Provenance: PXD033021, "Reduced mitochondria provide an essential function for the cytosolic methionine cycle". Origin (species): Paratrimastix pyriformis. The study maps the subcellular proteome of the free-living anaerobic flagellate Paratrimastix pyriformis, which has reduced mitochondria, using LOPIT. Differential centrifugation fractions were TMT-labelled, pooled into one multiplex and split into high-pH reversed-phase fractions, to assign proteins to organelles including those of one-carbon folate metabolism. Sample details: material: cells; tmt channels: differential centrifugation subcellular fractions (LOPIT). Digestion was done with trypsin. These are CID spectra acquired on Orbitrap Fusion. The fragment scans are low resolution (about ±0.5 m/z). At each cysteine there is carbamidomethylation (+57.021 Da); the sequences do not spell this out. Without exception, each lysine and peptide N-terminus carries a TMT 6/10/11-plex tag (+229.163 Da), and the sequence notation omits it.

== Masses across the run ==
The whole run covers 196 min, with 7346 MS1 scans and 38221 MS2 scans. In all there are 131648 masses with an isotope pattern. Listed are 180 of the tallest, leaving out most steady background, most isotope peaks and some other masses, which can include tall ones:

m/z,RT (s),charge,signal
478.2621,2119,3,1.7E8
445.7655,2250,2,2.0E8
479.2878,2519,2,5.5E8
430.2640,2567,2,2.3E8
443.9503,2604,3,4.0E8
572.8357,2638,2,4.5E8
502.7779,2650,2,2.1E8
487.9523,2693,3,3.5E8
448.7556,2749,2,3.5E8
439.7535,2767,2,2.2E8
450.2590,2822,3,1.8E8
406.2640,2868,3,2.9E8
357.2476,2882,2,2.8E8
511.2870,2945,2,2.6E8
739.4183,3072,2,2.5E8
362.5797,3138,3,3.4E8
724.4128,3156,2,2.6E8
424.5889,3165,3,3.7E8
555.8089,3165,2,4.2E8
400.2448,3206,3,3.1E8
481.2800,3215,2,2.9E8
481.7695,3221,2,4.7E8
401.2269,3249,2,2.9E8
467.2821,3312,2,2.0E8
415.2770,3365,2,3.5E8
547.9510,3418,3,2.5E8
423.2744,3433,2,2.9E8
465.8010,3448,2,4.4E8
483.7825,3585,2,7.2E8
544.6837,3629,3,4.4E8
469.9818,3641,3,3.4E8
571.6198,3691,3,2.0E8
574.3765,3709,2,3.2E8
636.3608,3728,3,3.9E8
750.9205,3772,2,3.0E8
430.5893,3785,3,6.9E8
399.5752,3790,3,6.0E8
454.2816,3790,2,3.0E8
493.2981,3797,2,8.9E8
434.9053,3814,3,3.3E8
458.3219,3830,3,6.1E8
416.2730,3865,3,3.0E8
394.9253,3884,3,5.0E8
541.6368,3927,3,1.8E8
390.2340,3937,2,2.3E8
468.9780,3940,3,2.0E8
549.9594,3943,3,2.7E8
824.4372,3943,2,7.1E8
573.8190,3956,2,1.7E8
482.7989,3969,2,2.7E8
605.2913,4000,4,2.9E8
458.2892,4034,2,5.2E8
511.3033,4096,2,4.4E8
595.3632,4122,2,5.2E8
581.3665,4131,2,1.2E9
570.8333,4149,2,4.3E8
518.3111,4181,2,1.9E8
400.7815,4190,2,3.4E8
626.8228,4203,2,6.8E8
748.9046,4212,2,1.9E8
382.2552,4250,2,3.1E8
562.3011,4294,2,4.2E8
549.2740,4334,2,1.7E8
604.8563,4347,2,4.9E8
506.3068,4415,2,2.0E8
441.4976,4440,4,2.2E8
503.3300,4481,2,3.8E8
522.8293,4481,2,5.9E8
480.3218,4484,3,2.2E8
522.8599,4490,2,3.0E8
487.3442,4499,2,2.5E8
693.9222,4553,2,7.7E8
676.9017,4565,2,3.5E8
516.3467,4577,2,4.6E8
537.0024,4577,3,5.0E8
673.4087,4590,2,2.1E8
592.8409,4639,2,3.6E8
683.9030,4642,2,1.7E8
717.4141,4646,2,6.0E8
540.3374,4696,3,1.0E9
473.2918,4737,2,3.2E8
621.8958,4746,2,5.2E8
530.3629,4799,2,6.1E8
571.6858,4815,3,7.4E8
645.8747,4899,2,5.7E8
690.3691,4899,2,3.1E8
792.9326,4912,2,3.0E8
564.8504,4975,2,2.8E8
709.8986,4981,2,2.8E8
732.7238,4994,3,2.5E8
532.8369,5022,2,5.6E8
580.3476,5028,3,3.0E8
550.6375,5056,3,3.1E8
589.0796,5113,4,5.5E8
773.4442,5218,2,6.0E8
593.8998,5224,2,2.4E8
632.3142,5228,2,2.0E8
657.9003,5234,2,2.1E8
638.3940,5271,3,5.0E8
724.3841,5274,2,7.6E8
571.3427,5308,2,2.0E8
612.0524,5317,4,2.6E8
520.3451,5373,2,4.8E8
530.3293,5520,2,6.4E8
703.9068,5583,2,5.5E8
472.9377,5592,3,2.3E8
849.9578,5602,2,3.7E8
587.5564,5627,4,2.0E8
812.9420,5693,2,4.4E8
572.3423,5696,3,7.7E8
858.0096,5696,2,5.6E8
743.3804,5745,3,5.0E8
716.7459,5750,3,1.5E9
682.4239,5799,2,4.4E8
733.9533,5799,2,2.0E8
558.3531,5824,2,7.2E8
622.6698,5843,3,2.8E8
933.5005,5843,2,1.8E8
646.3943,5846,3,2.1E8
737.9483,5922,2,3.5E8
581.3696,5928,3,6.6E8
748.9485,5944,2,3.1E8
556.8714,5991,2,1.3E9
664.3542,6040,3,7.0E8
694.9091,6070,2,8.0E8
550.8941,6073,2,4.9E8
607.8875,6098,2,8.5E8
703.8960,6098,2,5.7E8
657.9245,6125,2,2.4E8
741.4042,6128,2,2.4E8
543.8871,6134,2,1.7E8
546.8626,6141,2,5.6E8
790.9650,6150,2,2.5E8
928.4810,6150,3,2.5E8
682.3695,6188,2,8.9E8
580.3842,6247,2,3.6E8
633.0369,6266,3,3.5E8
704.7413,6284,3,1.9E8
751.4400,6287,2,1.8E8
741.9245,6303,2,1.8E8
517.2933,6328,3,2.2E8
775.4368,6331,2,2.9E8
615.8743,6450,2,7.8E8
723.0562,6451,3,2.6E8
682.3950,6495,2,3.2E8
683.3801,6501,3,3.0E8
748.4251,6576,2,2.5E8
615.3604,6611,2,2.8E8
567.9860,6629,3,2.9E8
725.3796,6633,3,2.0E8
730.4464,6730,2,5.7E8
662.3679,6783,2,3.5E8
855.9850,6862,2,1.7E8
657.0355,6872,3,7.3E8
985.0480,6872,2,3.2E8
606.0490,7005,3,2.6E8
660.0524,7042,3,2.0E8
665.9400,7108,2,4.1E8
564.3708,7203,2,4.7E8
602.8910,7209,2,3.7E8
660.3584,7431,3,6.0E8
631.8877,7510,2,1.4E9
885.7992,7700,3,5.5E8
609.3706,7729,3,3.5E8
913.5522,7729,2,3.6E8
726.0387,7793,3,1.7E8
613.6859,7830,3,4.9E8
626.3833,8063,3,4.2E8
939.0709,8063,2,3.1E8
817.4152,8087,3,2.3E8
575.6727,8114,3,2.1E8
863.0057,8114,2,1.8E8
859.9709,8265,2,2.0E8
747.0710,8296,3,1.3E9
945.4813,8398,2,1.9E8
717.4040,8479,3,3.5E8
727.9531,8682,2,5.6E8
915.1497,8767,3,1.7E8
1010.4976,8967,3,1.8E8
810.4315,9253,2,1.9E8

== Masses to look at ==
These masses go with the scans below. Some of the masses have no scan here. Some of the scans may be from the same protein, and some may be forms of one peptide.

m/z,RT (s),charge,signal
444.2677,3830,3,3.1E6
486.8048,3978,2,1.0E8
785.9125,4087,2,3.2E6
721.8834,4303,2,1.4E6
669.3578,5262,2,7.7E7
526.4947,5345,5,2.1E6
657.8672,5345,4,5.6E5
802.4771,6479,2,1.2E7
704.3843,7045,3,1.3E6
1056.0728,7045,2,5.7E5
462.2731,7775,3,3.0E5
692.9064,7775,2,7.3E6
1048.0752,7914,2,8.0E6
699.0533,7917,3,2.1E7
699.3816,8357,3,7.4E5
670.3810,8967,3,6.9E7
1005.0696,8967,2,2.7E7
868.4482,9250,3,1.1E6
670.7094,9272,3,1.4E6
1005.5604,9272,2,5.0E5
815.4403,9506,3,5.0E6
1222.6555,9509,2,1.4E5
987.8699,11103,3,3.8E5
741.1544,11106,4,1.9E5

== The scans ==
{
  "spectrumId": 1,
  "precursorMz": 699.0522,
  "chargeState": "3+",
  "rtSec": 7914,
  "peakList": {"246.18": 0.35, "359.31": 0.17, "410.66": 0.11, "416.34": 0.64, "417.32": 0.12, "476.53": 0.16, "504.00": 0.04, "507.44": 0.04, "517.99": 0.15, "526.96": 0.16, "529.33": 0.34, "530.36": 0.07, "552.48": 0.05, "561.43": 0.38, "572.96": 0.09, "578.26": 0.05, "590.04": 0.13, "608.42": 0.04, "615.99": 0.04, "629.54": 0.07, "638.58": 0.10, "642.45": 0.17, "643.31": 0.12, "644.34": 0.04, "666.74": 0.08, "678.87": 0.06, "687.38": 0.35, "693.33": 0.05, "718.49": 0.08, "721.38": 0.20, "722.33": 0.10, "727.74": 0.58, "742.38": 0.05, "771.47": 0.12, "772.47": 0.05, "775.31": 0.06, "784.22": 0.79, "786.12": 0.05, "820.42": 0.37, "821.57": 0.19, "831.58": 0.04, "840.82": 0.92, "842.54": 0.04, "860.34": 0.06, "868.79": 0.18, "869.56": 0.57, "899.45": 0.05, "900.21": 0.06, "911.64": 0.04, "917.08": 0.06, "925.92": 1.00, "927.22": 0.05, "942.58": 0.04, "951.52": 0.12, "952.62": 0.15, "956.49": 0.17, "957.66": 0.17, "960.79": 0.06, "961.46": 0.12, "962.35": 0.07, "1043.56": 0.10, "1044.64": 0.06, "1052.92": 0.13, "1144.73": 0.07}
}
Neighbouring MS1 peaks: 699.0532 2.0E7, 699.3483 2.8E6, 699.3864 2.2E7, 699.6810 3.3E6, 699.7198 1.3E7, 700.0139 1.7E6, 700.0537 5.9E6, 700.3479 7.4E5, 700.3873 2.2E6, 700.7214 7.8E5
Fragment matches: 246.18: y2 | 359.31: y3 | 416.34: y4 | 417.32: y4 isotope | 476.53: b6++ | 507.44: b2 | 526.96: b7++ | 529.33: y5 | 530.36: y5 isotope | 561.43: b8-H2O++ | 572.96: y11++ | 590.04: b9-H2O++ | 608.42: b3 | 638.58: y12++ | 642.45: y6 | 718.49: b11-H2O++ | 721.38: b4 | 722.33: b4 isotope | 727.74: b11++ | 771.47: y7 | 772.47: y7 isotope | 784.22: b12++ | 820.42: b5 | 821.57: b5 isotope | 831.58: b13-H2O++ | 840.82: b13++ | 868.79: b14++ | 899.45: y8 | 925.92: b15++ | 951.52: b6 | 956.49: y9 | 961.46: b16++ | 1043.56: y10 | 1044.64: y10 isotope | 1144.73: y11
Sequences that fit:
1. NYTLVMTSGQEIIGIAR - very high
From: Acetyl-CoA synthetase (PAPYR_6378, A0ABQ8UIG0)

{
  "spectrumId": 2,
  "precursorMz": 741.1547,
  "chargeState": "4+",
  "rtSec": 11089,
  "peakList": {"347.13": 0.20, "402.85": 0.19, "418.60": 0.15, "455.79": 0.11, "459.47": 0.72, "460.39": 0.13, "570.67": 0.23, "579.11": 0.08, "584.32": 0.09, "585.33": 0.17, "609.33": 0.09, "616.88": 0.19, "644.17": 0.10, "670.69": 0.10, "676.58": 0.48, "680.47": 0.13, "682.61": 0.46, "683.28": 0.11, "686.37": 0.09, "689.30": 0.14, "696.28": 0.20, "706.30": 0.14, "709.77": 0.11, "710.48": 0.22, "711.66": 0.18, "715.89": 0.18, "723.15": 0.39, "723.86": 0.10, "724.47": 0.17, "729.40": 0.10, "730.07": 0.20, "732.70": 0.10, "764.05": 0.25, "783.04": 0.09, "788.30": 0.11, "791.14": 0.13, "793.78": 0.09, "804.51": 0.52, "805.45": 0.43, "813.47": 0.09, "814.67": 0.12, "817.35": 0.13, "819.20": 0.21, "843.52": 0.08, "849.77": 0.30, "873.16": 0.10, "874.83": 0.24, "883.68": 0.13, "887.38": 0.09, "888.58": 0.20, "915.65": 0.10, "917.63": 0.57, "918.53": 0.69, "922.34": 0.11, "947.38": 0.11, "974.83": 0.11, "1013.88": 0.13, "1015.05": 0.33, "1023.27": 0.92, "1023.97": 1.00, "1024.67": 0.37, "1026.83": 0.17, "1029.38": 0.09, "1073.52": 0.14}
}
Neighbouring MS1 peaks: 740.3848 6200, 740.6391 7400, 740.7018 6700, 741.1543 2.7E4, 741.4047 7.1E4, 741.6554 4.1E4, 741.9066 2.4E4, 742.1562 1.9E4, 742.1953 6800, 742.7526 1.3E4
Fragment matches: 347.13: y3 | 584.32: b4 | 723.15: b12++ | 729.40: b5-H2O | 804.51: b6 | 817.35: y8 | 874.83: y17++ | 888.58: y9 | 917.63: b7 | 974.83: y19++ | 1023.27: y20++
Sequences that fit:
1. VLAAYGIPTVETVVCATVAEAQAAATR - high
From: Acetyl-CoA synthetase (PAPYR_6378, A0ABQ8UIG0)

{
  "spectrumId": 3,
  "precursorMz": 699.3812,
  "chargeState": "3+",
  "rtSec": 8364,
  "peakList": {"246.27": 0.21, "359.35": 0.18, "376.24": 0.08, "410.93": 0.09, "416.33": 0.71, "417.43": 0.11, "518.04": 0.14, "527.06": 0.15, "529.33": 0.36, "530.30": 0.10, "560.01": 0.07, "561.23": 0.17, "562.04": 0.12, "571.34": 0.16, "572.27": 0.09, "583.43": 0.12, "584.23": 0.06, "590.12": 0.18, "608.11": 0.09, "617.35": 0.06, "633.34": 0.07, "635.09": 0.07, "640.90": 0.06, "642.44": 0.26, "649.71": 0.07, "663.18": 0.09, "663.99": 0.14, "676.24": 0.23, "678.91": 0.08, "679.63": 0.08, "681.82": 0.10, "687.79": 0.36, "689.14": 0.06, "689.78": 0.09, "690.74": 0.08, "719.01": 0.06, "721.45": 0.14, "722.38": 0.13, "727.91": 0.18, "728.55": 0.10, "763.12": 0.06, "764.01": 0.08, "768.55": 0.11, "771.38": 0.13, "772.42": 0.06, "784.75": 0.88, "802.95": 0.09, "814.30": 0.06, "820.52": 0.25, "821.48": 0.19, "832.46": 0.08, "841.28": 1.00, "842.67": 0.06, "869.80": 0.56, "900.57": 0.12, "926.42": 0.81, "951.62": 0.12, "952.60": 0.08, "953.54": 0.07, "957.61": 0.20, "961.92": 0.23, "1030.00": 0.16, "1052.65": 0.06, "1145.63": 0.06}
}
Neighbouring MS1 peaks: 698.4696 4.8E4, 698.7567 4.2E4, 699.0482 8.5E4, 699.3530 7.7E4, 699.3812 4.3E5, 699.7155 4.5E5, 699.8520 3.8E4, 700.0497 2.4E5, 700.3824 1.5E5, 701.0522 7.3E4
Against scan 1, the neutral mass is about 0.99 Da heavier. Recurring here: that scan's b11++, b13++, y2, y3, y4, y5, y6 and y7.
Fragment matches: 246.27: y2 | 359.35: y3 | 416.33: y4 | 417.43: y4 isotope | 529.33: y5 | 530.30: y5 isotope | 642.44: y6 | 679.63: y13-H2O++ | 719.01: b11-H2O++ | 721.45: b4 | 727.91: b11++ | 771.38: y7 | 772.42: y7 isotope | 784.75: b12++ | 820.52: b5 | 841.28: b13++ | 869.80: b14++ | 900.57: y8 | 926.42: b15++ | 951.62: b6 | 952.60: b6 isotope | 957.61: y9 | 1052.65: b7 | 1145.63: y11
Sequences that fit:
1. NYTLVMTSGQ(deam)EIIGIAR - very high
From: Acetyl-CoA synthetase (PAPYR_6378, A0ABQ8UIG0)

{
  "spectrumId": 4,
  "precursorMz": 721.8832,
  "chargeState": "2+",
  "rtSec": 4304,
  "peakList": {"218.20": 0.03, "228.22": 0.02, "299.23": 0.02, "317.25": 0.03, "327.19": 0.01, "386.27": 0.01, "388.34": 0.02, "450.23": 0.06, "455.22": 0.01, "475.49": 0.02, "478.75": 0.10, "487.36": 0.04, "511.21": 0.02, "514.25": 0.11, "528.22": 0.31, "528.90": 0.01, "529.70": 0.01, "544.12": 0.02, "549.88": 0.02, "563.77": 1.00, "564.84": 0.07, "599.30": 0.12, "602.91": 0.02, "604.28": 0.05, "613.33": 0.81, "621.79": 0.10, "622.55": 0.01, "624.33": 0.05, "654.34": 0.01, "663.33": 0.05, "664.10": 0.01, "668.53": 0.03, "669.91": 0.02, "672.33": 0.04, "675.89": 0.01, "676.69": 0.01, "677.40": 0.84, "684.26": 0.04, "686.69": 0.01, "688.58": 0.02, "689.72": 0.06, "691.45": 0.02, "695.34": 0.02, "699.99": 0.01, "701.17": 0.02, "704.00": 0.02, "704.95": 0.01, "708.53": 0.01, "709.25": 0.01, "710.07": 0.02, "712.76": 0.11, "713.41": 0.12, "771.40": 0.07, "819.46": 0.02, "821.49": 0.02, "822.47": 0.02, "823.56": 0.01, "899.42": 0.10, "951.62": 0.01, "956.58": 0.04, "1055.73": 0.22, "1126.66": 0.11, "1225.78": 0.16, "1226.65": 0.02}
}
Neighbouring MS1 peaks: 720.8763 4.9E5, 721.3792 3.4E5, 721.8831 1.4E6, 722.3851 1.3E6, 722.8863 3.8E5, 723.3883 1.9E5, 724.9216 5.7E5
Fragment matches: 218.20: y2 | 299.23: y3-H2O | 317.25: y3 | 478.75: y9++ or b7++ | 528.22: b8++ | 563.77: b9++ | 613.33: b10++ | 624.33: b4 | 672.33: y7 | 677.40: b11++ | 712.76: p-H2O++ | 771.40: b5 | 819.46: y8 | 899.42: b6 | 1055.73: b8 | 1126.66: b9 | 1225.78: b10 | 1226.65: b10 isotope
Sequences that fit:
1. GAEHFQGVAVQA - very high
From: Acetyl-CoA synthetase (PAPYR_6378, A0ABQ8UIG0)

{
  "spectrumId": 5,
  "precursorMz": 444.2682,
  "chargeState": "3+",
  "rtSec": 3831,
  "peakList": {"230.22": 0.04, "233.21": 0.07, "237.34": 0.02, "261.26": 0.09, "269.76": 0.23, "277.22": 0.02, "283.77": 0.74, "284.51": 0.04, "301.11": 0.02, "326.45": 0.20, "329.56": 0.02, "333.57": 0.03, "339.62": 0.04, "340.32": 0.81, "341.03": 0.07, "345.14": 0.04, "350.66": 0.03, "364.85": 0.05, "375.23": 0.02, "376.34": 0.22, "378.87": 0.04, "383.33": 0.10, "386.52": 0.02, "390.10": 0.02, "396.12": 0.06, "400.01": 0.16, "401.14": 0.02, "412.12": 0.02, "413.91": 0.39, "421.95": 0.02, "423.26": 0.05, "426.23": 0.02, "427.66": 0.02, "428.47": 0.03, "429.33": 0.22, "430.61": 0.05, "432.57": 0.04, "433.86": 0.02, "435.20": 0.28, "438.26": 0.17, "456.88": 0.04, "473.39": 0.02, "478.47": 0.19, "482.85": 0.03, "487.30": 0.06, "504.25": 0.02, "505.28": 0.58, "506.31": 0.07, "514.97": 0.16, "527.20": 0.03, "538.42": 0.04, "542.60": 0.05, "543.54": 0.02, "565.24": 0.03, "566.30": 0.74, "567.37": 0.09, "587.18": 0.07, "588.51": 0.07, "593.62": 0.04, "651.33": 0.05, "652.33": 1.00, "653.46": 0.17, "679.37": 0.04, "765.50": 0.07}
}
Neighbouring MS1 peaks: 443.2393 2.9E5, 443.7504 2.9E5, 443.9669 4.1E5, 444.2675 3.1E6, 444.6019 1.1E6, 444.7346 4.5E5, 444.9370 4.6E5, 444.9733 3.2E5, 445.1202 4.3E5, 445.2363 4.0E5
Fragment matches: 283.77: b3++ | 340.32: b4++ | 376.34: y1 | 383.33: y4++ | 413.91: b5++ | 429.33: b2 | 438.26: p-H2O+++ | 478.47: b6++ | 487.30: y2-H2O | 505.28: y2 | 506.31: y2 isotope | 566.30: b3 | 567.37: b3 isotope | 652.33: y3 | 653.46: y3 isotope | 679.37: b4 | 765.50: y4
Sequences that fit:
1. AQHLFEK - very high
From: Acetyl-CoA synthetase (PAPYR_6378, A0ABQ8UIG0)

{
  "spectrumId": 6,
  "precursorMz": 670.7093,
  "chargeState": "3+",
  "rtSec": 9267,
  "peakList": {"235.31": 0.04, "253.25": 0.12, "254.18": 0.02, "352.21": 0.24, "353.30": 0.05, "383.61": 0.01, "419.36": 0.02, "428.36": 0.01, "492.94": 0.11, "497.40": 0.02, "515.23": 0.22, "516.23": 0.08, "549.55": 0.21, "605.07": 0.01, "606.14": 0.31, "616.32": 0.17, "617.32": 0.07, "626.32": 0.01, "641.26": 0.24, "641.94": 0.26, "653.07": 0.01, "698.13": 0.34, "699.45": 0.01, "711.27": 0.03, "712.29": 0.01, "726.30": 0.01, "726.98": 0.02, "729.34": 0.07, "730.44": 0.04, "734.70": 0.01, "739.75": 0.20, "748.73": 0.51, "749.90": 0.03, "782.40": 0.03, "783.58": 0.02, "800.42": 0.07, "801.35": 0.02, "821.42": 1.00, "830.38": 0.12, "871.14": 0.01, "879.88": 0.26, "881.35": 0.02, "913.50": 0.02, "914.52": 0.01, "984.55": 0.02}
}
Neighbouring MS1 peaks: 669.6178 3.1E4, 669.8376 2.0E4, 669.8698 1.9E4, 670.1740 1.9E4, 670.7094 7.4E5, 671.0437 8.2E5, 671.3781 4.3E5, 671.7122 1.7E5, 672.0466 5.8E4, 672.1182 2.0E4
Fragment matches: 253.25: y2 | 352.21: y3 | 353.30: y3 isotope | 492.94: b8++ | 515.23: y4 | 516.23: y4 isotope | 549.55: b9++ | 606.14: b10++ | 616.32: y5 | 617.32: y5 isotope | 641.26: b11++ | 698.13: b12++ | 729.34: y6 | 730.44: y6 isotope | 748.73: b13++ | 782.40: y7-H2O | 783.58: y7-H2O isotope | 800.42: y7 | 801.35: y7 isotope | 821.42: b14-H2O++ | 830.38: b14++ | 879.88: b15++ | 913.50: y8 | 914.52: y8 isotope | 984.55: b8
Sequences that fit:
1. APVQ(deam)ASAELLALTYVPH - high
From: Acetyl-CoA synthetase (PAPYR_6378, A0ABQ8UIG0)

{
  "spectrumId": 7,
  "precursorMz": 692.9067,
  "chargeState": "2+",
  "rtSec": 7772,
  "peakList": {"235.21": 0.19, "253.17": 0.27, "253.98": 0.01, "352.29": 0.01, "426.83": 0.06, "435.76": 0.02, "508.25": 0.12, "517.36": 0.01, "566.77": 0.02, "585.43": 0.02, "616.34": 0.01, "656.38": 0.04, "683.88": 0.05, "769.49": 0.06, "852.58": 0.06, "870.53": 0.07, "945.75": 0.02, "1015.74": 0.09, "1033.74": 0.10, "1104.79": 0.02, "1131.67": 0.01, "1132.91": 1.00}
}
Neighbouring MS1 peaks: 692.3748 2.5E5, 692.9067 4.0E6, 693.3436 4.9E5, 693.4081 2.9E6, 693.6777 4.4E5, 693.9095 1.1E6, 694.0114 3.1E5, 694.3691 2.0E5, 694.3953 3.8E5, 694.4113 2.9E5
Fragment matches: 235.21: y2-H2O | 253.17: y2 | 352.29: y3 | 585.43: b3 | 656.38: b4 | 683.88: p-H2O++ | 769.49: b5 | 852.58: b6-H2O | 870.53: b6 | 1015.74: b7-H2O | 1033.74: b7 | 1104.79: a8 | 1132.91: b8
Sequences that fit:
1. ELLALTYVPH - very high
From: Acetyl-CoA synthetase (PAPYR_6378, A0ABQ8UIG0)

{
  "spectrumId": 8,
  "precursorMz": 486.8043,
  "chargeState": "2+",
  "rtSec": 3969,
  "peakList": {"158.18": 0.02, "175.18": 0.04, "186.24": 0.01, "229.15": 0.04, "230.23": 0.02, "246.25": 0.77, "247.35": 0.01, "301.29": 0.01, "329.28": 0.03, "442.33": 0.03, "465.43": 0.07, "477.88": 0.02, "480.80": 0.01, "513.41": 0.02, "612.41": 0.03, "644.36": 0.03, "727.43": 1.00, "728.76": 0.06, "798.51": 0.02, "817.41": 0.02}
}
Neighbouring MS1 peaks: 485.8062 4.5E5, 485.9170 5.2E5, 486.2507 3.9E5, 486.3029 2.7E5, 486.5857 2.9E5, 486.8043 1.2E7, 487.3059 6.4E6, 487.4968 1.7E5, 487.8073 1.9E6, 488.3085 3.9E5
Fragment matches: 158.18: y1-NH3 | 175.18: y1 | 229.15: y2-NH3 | 246.25: y2 | 301.29: a1 | 329.28: b1 | 513.41: b3 | 612.41: b4 | 644.36: y6 | 727.43: b5 | 798.51: b6
Sequences that fit:
1. VIAVDAR - very high
From: Acetyl-CoA synthetase (PAPYR_6378, A0ABQ8UIG0)

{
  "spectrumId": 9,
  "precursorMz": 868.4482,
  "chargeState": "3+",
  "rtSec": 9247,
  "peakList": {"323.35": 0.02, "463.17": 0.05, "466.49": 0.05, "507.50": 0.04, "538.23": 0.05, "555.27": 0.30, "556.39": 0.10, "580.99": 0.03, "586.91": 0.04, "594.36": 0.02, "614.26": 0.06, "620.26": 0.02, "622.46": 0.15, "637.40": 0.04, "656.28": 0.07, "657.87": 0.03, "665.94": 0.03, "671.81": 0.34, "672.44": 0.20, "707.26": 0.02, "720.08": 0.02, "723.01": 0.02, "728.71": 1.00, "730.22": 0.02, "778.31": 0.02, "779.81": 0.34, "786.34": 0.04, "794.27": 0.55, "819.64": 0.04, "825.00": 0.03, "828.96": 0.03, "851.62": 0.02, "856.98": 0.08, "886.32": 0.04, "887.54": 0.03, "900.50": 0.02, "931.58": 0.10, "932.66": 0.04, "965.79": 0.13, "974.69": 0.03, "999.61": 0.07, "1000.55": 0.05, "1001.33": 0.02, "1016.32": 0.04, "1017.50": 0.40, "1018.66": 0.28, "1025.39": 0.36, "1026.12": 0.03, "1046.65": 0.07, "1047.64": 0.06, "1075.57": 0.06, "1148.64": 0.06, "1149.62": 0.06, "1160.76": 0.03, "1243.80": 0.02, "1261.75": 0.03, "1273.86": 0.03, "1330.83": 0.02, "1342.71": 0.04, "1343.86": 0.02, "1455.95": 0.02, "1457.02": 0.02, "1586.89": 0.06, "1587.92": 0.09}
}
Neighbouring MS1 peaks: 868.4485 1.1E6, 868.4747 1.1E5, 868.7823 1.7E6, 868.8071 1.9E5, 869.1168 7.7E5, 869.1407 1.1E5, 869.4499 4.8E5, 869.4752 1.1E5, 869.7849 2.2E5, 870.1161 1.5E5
Fragment matches: 555.27: y5 | 556.39: y5 isotope | 614.26: b4 | 622.46: b10++ or y11-H2O++ | 656.28: y6 | 671.81: b11++ | 728.71: b12++ | 794.27: b13++ | 965.79: b16-H2O++ | 974.69: b16++ | 1017.50: y9 | 1018.66: y9 isotope | 1025.39: b17++ | 1075.57: b8 | 1148.64: y10 | 1261.75: y11 | 1586.89: b13
Sequences that fit:
1. EPSAPSYNPAVLMPTYTPPQTL - high
From: Uncharacterized protein (PAPYR_10557, A0ABQ8UBB2)

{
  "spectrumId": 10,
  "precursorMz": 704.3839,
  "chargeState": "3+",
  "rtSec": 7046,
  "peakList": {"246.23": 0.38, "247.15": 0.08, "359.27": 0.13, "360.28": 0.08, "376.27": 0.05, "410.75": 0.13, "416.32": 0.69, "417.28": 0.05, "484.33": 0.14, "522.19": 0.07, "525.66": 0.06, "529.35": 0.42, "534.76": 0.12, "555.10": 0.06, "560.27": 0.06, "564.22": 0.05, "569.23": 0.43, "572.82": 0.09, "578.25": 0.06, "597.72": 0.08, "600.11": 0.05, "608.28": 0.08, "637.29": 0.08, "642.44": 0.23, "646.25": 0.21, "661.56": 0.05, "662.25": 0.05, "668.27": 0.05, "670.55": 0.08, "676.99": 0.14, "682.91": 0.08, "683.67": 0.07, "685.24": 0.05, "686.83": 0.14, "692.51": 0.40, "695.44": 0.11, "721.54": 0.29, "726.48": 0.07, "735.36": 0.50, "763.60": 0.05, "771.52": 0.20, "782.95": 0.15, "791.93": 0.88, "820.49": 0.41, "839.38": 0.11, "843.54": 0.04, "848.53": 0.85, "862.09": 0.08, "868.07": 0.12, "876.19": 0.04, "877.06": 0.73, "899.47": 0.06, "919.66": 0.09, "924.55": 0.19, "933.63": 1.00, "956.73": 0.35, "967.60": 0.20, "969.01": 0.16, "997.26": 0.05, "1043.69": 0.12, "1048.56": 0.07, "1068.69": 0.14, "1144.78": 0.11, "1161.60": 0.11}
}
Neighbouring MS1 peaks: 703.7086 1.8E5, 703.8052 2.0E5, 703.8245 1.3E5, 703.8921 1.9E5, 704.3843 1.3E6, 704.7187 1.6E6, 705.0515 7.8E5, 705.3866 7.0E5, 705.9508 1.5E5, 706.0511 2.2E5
Against scan 1, the neutral mass is about 16.00 Da heavier. The peaks in common include that scan's y5, y6, y7, y8, y9, y10, y11 and y11++. Shifted by that mass, divided by the ion's charge: scan 1's b6 to 967.60, b6++ to 484.33, b11++ to 735.36, b12++ to 791.93, b13++ to 848.53.
Fragment matches: 246.23: y2 | 359.27: y3 | 416.32: y4 | 417.28: y4 isotope | 484.33: b6++ | 529.35: y5 | 572.82: y11++ | 608.28: b3 | 642.44: y6 | 646.25: y12++ | 721.54: b4 | 726.48: b11-H2O++ | 735.36: b11++ | 771.52: y7 | 782.95: b12-H2O++ | 791.93: b12++ | 820.49: b5 | 848.53: b13++ | 868.07: b14-H2O++ | 877.06: b14++ | 899.47: y8 | 924.55: b15-H2O++ | 933.63: b15++ | 956.73: y9 | 967.60: b6 | 969.01: b16++ | 1043.69: y10 | 1068.69: b7 | 1144.78: y11
Sequences that fit:
1. NYTLVM(ox)TSGQEIIGIAR - very high
From: Acetyl-CoA synthetase (PAPYR_6378, A0ABQ8UIG0)

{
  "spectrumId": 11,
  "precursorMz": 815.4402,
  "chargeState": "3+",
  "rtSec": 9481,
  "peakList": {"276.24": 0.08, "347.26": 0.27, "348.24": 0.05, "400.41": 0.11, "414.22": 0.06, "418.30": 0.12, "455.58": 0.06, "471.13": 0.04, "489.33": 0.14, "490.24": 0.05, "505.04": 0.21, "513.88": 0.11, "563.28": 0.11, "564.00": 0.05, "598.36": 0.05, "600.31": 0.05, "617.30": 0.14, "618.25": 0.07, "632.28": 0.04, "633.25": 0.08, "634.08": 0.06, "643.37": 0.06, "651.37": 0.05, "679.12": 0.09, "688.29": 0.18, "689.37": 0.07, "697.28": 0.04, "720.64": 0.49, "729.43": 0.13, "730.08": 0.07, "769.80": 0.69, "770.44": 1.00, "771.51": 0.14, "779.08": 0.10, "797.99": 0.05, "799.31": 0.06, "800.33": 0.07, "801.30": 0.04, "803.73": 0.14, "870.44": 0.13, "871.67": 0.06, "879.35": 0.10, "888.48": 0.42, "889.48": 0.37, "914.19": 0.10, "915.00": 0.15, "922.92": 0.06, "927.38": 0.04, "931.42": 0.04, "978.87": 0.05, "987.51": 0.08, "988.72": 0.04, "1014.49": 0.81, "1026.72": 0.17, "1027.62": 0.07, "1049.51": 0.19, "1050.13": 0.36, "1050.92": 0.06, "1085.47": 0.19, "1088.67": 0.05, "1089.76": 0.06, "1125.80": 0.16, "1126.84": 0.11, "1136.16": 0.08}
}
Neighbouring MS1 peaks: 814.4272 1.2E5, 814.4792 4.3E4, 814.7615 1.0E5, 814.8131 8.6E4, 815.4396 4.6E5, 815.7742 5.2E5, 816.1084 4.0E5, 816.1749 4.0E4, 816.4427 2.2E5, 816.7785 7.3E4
Relative to scan 2, this peptide measures about 517.29 Da lighter. Shared peaks include that scan's y3 and y9. Moved by the same mass: that scan's b7 to 400.41 (b2 here).
Fragment matches: 276.24: y2 | 347.26: y3 | 400.41: b2 | 418.30: y4 | 489.33: y5 | 490.24: y5 isotope | 598.36: b4 | 600.31: y6-NH3 | 617.30: y6 | 618.25: y6 isotope | 679.12: b11++ | 688.29: y7 | 689.37: y7 isotope | 720.64: b12-H2O++ | 729.43: b12++ | 769.80: b13-H2O++ | 779.08: b13++ | 879.35: b15++ | 888.48: y9 | 978.87: b17++ | 987.51: y10 | 1014.49: b18++ | 1026.72: b8 | 1027.62: b8 isotope | 1049.51: b19++ | 1085.47: b20++ | 1088.67: y11 | 1125.80: b9 | 1126.84: b9 isotope
Sequences that fit:
1. GIPTVETVVCATVAEAQAAATR - very high
From: Acetyl-CoA synthetase (PAPYR_6378, A0ABQ8UIG0)

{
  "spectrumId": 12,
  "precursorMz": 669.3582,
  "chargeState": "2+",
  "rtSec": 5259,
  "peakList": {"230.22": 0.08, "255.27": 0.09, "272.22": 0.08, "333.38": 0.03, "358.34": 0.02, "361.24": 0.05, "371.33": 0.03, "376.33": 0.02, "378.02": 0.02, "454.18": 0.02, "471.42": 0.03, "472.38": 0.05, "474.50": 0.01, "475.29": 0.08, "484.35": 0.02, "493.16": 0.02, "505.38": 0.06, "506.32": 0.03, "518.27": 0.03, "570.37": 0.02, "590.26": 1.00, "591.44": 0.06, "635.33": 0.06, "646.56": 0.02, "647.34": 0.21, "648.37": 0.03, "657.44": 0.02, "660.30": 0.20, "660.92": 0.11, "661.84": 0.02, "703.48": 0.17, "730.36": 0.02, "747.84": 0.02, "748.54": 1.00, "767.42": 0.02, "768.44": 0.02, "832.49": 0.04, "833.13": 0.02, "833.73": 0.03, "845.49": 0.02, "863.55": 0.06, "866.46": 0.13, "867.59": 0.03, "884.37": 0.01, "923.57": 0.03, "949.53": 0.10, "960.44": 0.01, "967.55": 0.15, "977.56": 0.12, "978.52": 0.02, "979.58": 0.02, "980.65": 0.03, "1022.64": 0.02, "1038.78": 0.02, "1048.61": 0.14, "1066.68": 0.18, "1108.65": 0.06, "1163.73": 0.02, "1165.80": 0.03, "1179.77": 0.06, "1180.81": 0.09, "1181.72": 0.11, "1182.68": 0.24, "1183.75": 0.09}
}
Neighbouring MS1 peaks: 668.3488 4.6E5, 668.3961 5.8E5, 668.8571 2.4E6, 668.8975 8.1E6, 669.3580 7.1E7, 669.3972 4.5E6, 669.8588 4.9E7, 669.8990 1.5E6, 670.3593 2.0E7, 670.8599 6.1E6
Fragment matches: 255.27: y2-NH3 | 272.22: y2 | 333.38: a1 | 361.24: b1 | 371.33: y3 | 472.38: y4 | 475.29: b2 | 590.26: b3 | 591.44: b3 isotope | 635.33: y5 | 660.30: p-H2O++ | 703.48: b4 | 748.54: y6 | 845.49: y7-H2O | 863.55: y7 | 866.46: b5 | 867.59: b5 isotope | 949.53: b6-H2O | 967.55: b6 | 977.56: y8 | 978.52: y8 isotope | 1048.61: b7-H2O | 1066.68: b7 | 1163.73: b8
Sequences that fit:
1. MNDLYTVPR - very high
From: Acetyl-CoA synthetase (PAPYR_6378, A0ABQ8UIG0)

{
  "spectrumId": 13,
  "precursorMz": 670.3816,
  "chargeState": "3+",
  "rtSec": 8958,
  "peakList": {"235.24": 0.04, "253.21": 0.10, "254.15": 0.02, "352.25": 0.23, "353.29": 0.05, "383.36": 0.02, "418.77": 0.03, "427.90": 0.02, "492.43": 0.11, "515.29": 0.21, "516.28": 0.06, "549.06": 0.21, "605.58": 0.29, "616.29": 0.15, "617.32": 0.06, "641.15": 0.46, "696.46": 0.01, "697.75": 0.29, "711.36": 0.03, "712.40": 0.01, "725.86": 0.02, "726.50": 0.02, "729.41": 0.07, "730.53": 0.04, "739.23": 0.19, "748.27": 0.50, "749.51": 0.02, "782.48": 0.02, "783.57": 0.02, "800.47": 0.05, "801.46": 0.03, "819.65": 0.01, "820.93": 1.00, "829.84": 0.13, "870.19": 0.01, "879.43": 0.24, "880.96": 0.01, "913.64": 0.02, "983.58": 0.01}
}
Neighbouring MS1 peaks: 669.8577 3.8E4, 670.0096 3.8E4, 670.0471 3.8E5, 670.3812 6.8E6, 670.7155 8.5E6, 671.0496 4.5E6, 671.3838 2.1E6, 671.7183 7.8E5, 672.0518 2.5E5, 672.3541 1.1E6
Relative to scan 6, the neutral mass is about 0.98 Da lighter. The peaks in common include scan 6's b15++, y2, y3, y4, y5, y6, y7 and y8.
Fragment matches: 235.24: y2-H2O | 253.21: y2 | 352.25: y3 | 353.29: y3 isotope | 427.90: b7++ | 492.43: b8++ | 515.29: y4 | 516.28: y4 isotope | 549.06: b9++ | 605.58: b10++ | 616.29: y5 | 617.32: y5 isotope | 641.15: b11++ | 696.46: b5 | 697.75: b12++ | 711.36: y6-H2O | 712.40: y6-H2O isotope | 729.41: y6 | 730.53: y6 isotope | 739.23: b13-H2O++ | 748.27: b13++ | 800.47: y7 | 801.46: y7 isotope | 820.93: b14-H2O++ | 829.84: b14++ | 879.43: b15++ | 913.64: y8 | 983.58: b8
Sequences that fit:
1. APVQASAELLALTYVPH - very high
From: Acetyl-CoA synthetase (PAPYR_6378, A0ABQ8UIG0)

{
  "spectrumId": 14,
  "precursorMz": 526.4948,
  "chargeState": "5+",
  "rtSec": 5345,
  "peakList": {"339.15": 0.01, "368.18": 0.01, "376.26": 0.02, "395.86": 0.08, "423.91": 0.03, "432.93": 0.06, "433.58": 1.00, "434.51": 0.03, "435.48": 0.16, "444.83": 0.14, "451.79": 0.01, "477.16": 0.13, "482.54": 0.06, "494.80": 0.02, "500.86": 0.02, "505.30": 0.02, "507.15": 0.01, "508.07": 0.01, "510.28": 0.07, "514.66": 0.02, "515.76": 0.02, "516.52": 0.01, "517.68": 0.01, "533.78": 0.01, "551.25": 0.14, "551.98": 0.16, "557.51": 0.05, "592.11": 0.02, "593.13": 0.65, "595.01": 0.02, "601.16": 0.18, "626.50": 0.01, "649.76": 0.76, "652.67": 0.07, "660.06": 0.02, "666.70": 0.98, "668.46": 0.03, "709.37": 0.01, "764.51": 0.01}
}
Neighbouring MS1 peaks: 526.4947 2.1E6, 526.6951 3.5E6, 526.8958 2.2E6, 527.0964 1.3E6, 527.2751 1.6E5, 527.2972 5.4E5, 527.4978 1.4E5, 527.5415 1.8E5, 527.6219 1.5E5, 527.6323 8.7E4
Fragment matches: 376.26: y1 | 395.86: b9+++ | 423.91: b5++ | 433.58: y9+++ | 444.83: b10+++ | 477.16: b11+++ | 551.25: y7++ | 557.51: b8++ | 593.13: b9++ | 601.16: y8++ | 649.76: y9++ | 666.70: b10++
Sequences that fit:
1. EVNHHPVAAFPVAQHLFEK - very high
From: Acetyl-CoA synthetase (PAPYR_6378, A0ABQ8UIG0)

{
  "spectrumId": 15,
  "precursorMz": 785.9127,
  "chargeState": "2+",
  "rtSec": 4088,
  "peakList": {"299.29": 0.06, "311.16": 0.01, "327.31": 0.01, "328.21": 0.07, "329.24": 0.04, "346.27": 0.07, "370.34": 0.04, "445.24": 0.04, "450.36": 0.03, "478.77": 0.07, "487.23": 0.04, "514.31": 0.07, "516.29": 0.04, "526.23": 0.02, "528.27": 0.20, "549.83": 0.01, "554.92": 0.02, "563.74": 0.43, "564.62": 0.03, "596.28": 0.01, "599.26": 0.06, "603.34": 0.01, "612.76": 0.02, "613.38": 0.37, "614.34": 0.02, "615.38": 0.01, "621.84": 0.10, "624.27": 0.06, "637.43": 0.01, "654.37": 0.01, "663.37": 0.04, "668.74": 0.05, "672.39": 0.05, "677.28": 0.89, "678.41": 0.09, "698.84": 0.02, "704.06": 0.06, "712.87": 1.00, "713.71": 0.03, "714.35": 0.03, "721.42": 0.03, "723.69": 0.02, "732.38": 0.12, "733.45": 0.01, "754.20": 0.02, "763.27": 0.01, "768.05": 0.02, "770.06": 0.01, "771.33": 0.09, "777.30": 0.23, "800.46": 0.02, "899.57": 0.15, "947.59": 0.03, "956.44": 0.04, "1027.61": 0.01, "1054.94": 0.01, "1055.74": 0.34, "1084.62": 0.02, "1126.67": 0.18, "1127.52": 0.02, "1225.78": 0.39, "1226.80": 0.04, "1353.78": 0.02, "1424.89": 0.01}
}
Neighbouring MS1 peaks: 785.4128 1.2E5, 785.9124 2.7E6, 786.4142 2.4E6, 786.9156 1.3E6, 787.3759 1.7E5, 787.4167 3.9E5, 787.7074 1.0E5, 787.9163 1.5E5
Relative to scan 4, this peptide measures about 128.06 Da heavier. Shared peaks include that scan's b6, b8, b8++, b9, b9++, b10, b10++ and b11++. Shifted by that mass: scan 4's y2 to 346.27 (y3 here), y3 to 445.24 (y4 here), y8 to 947.59 (y9 here).
Fragment matches: 328.21: y3-H2O | 346.27: y3 | 445.24: y4 | 487.23: b3 | 516.29: y5 | 528.27: b8++ | 563.74: b9++ | 613.38: b10++ | 624.27: b4 | 672.39: y7 | 677.28: b11++ | 712.87: b12++ | 771.33: b5 | 777.30: p-H2O++ | 899.57: b6 | 947.59: y9 | 956.44: b7 | 1055.74: b8 | 1084.62: y10 | 1126.67: b9 | 1127.52: b9 isotope | 1225.78: b10 | 1226.80: b10 isotope | 1353.78: b11 | 1424.89: b12
Sequences that fit:
1. GAEHFQGVAVQAQ - very high
From: Acetyl-CoA synthetase (PAPYR_6378, A0ABQ8UIG0)

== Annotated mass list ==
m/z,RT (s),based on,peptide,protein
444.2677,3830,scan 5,AQHLFEK,Acetyl-CoA synthetase (A0ABQ8UIG0)
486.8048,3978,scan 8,VIAVDAR,Acetyl-CoA synthetase (A0ABQ8UIG0)
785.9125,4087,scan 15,GAEHFQGVAVQAQ,Acetyl-CoA synthetase (A0ABQ8UIG0)
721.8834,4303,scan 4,GAEHFQGVAVQA,Acetyl-CoA synthetase (A0ABQ8UIG0)
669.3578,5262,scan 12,MNDLYTVPR,Acetyl-CoA synthetase (A0ABQ8UIG0)
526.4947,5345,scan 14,EVNHHPVAAFPVAQHLFEK,Acetyl-CoA synthetase (A0ABQ8UIG0)
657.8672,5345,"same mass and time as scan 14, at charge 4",EVNHHPVAAFPVAQHLFEK,Acetyl-CoA synthetase (A0ABQ8UIG0)
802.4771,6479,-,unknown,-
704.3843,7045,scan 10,NYTLVM(ox)TSGQEIIGIAR,Acetyl-CoA synthetase (A0ABQ8UIG0)
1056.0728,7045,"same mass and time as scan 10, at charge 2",NYTLVM(ox)TSGQEIIGIAR,Acetyl-CoA synthetase (A0ABQ8UIG0)
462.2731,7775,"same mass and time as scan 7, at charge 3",ELLALTYVPH,Acetyl-CoA synthetase (A0ABQ8UIG0)
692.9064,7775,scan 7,ELLALTYVPH,Acetyl-CoA synthetase (A0ABQ8UIG0)
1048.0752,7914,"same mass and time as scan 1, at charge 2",NYTLVMTSGQEIIGIAR,Acetyl-CoA synthetase (A0ABQ8UIG0)
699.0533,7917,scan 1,NYTLVMTSGQEIIGIAR,Acetyl-CoA synthetase (A0ABQ8UIG0)
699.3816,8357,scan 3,NYTLVMTSGQ(deam)EIIGIAR,Acetyl-CoA synthetase (A0ABQ8UIG0)
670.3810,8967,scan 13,APVQASAELLALTYVPH,Acetyl-CoA synthetase (A0ABQ8UIG0)
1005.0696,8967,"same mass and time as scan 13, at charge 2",APVQASAELLALTYVPH,Acetyl-CoA synthetase (A0ABQ8UIG0)
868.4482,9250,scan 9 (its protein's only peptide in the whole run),EPSAPSYNPAVLMPTYTPPQTL,Uncharacterized protein (A0ABQ8UBB2) (rests on one peptide)
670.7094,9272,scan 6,APVQ(deam)ASAELLALTYVPH,Acetyl-CoA synthetase (A0ABQ8UIG0)
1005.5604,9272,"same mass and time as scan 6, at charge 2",APVQ(deam)ASAELLALTYVPH,Acetyl-CoA synthetase (A0ABQ8UIG0)
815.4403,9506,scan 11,GIPTVETVVCATVAEAQAAATR,Acetyl-CoA synthetase (A0ABQ8UIG0)
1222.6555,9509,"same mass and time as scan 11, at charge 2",GIPTVETVVCATVAEAQAAATR,Acetyl-CoA synthetase (A0ABQ8UIG0)
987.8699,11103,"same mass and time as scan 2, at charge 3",VLAAYGIPTVETVVCATVAEAQAAATR,Acetyl-CoA synthetase (A0ABQ8UIG0)
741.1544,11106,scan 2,VLAAYGIPTVETVVCATVAEAQAAATR,Acetyl-CoA synthetase (A0ABQ8UIG0)

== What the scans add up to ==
- Scans 1, 2, 3, 4, 5, 6, 7, 8, 10, 11, 12, 13, 14 and 15: 11 peptides of Acetyl-CoA synthetase (PAPYR_6378, A0ABQ8UIG0). These scans cover residues 455-463, 502-528, 577-589, 697-703, 792-808, 861-879 and 885-901 of its 901 residues.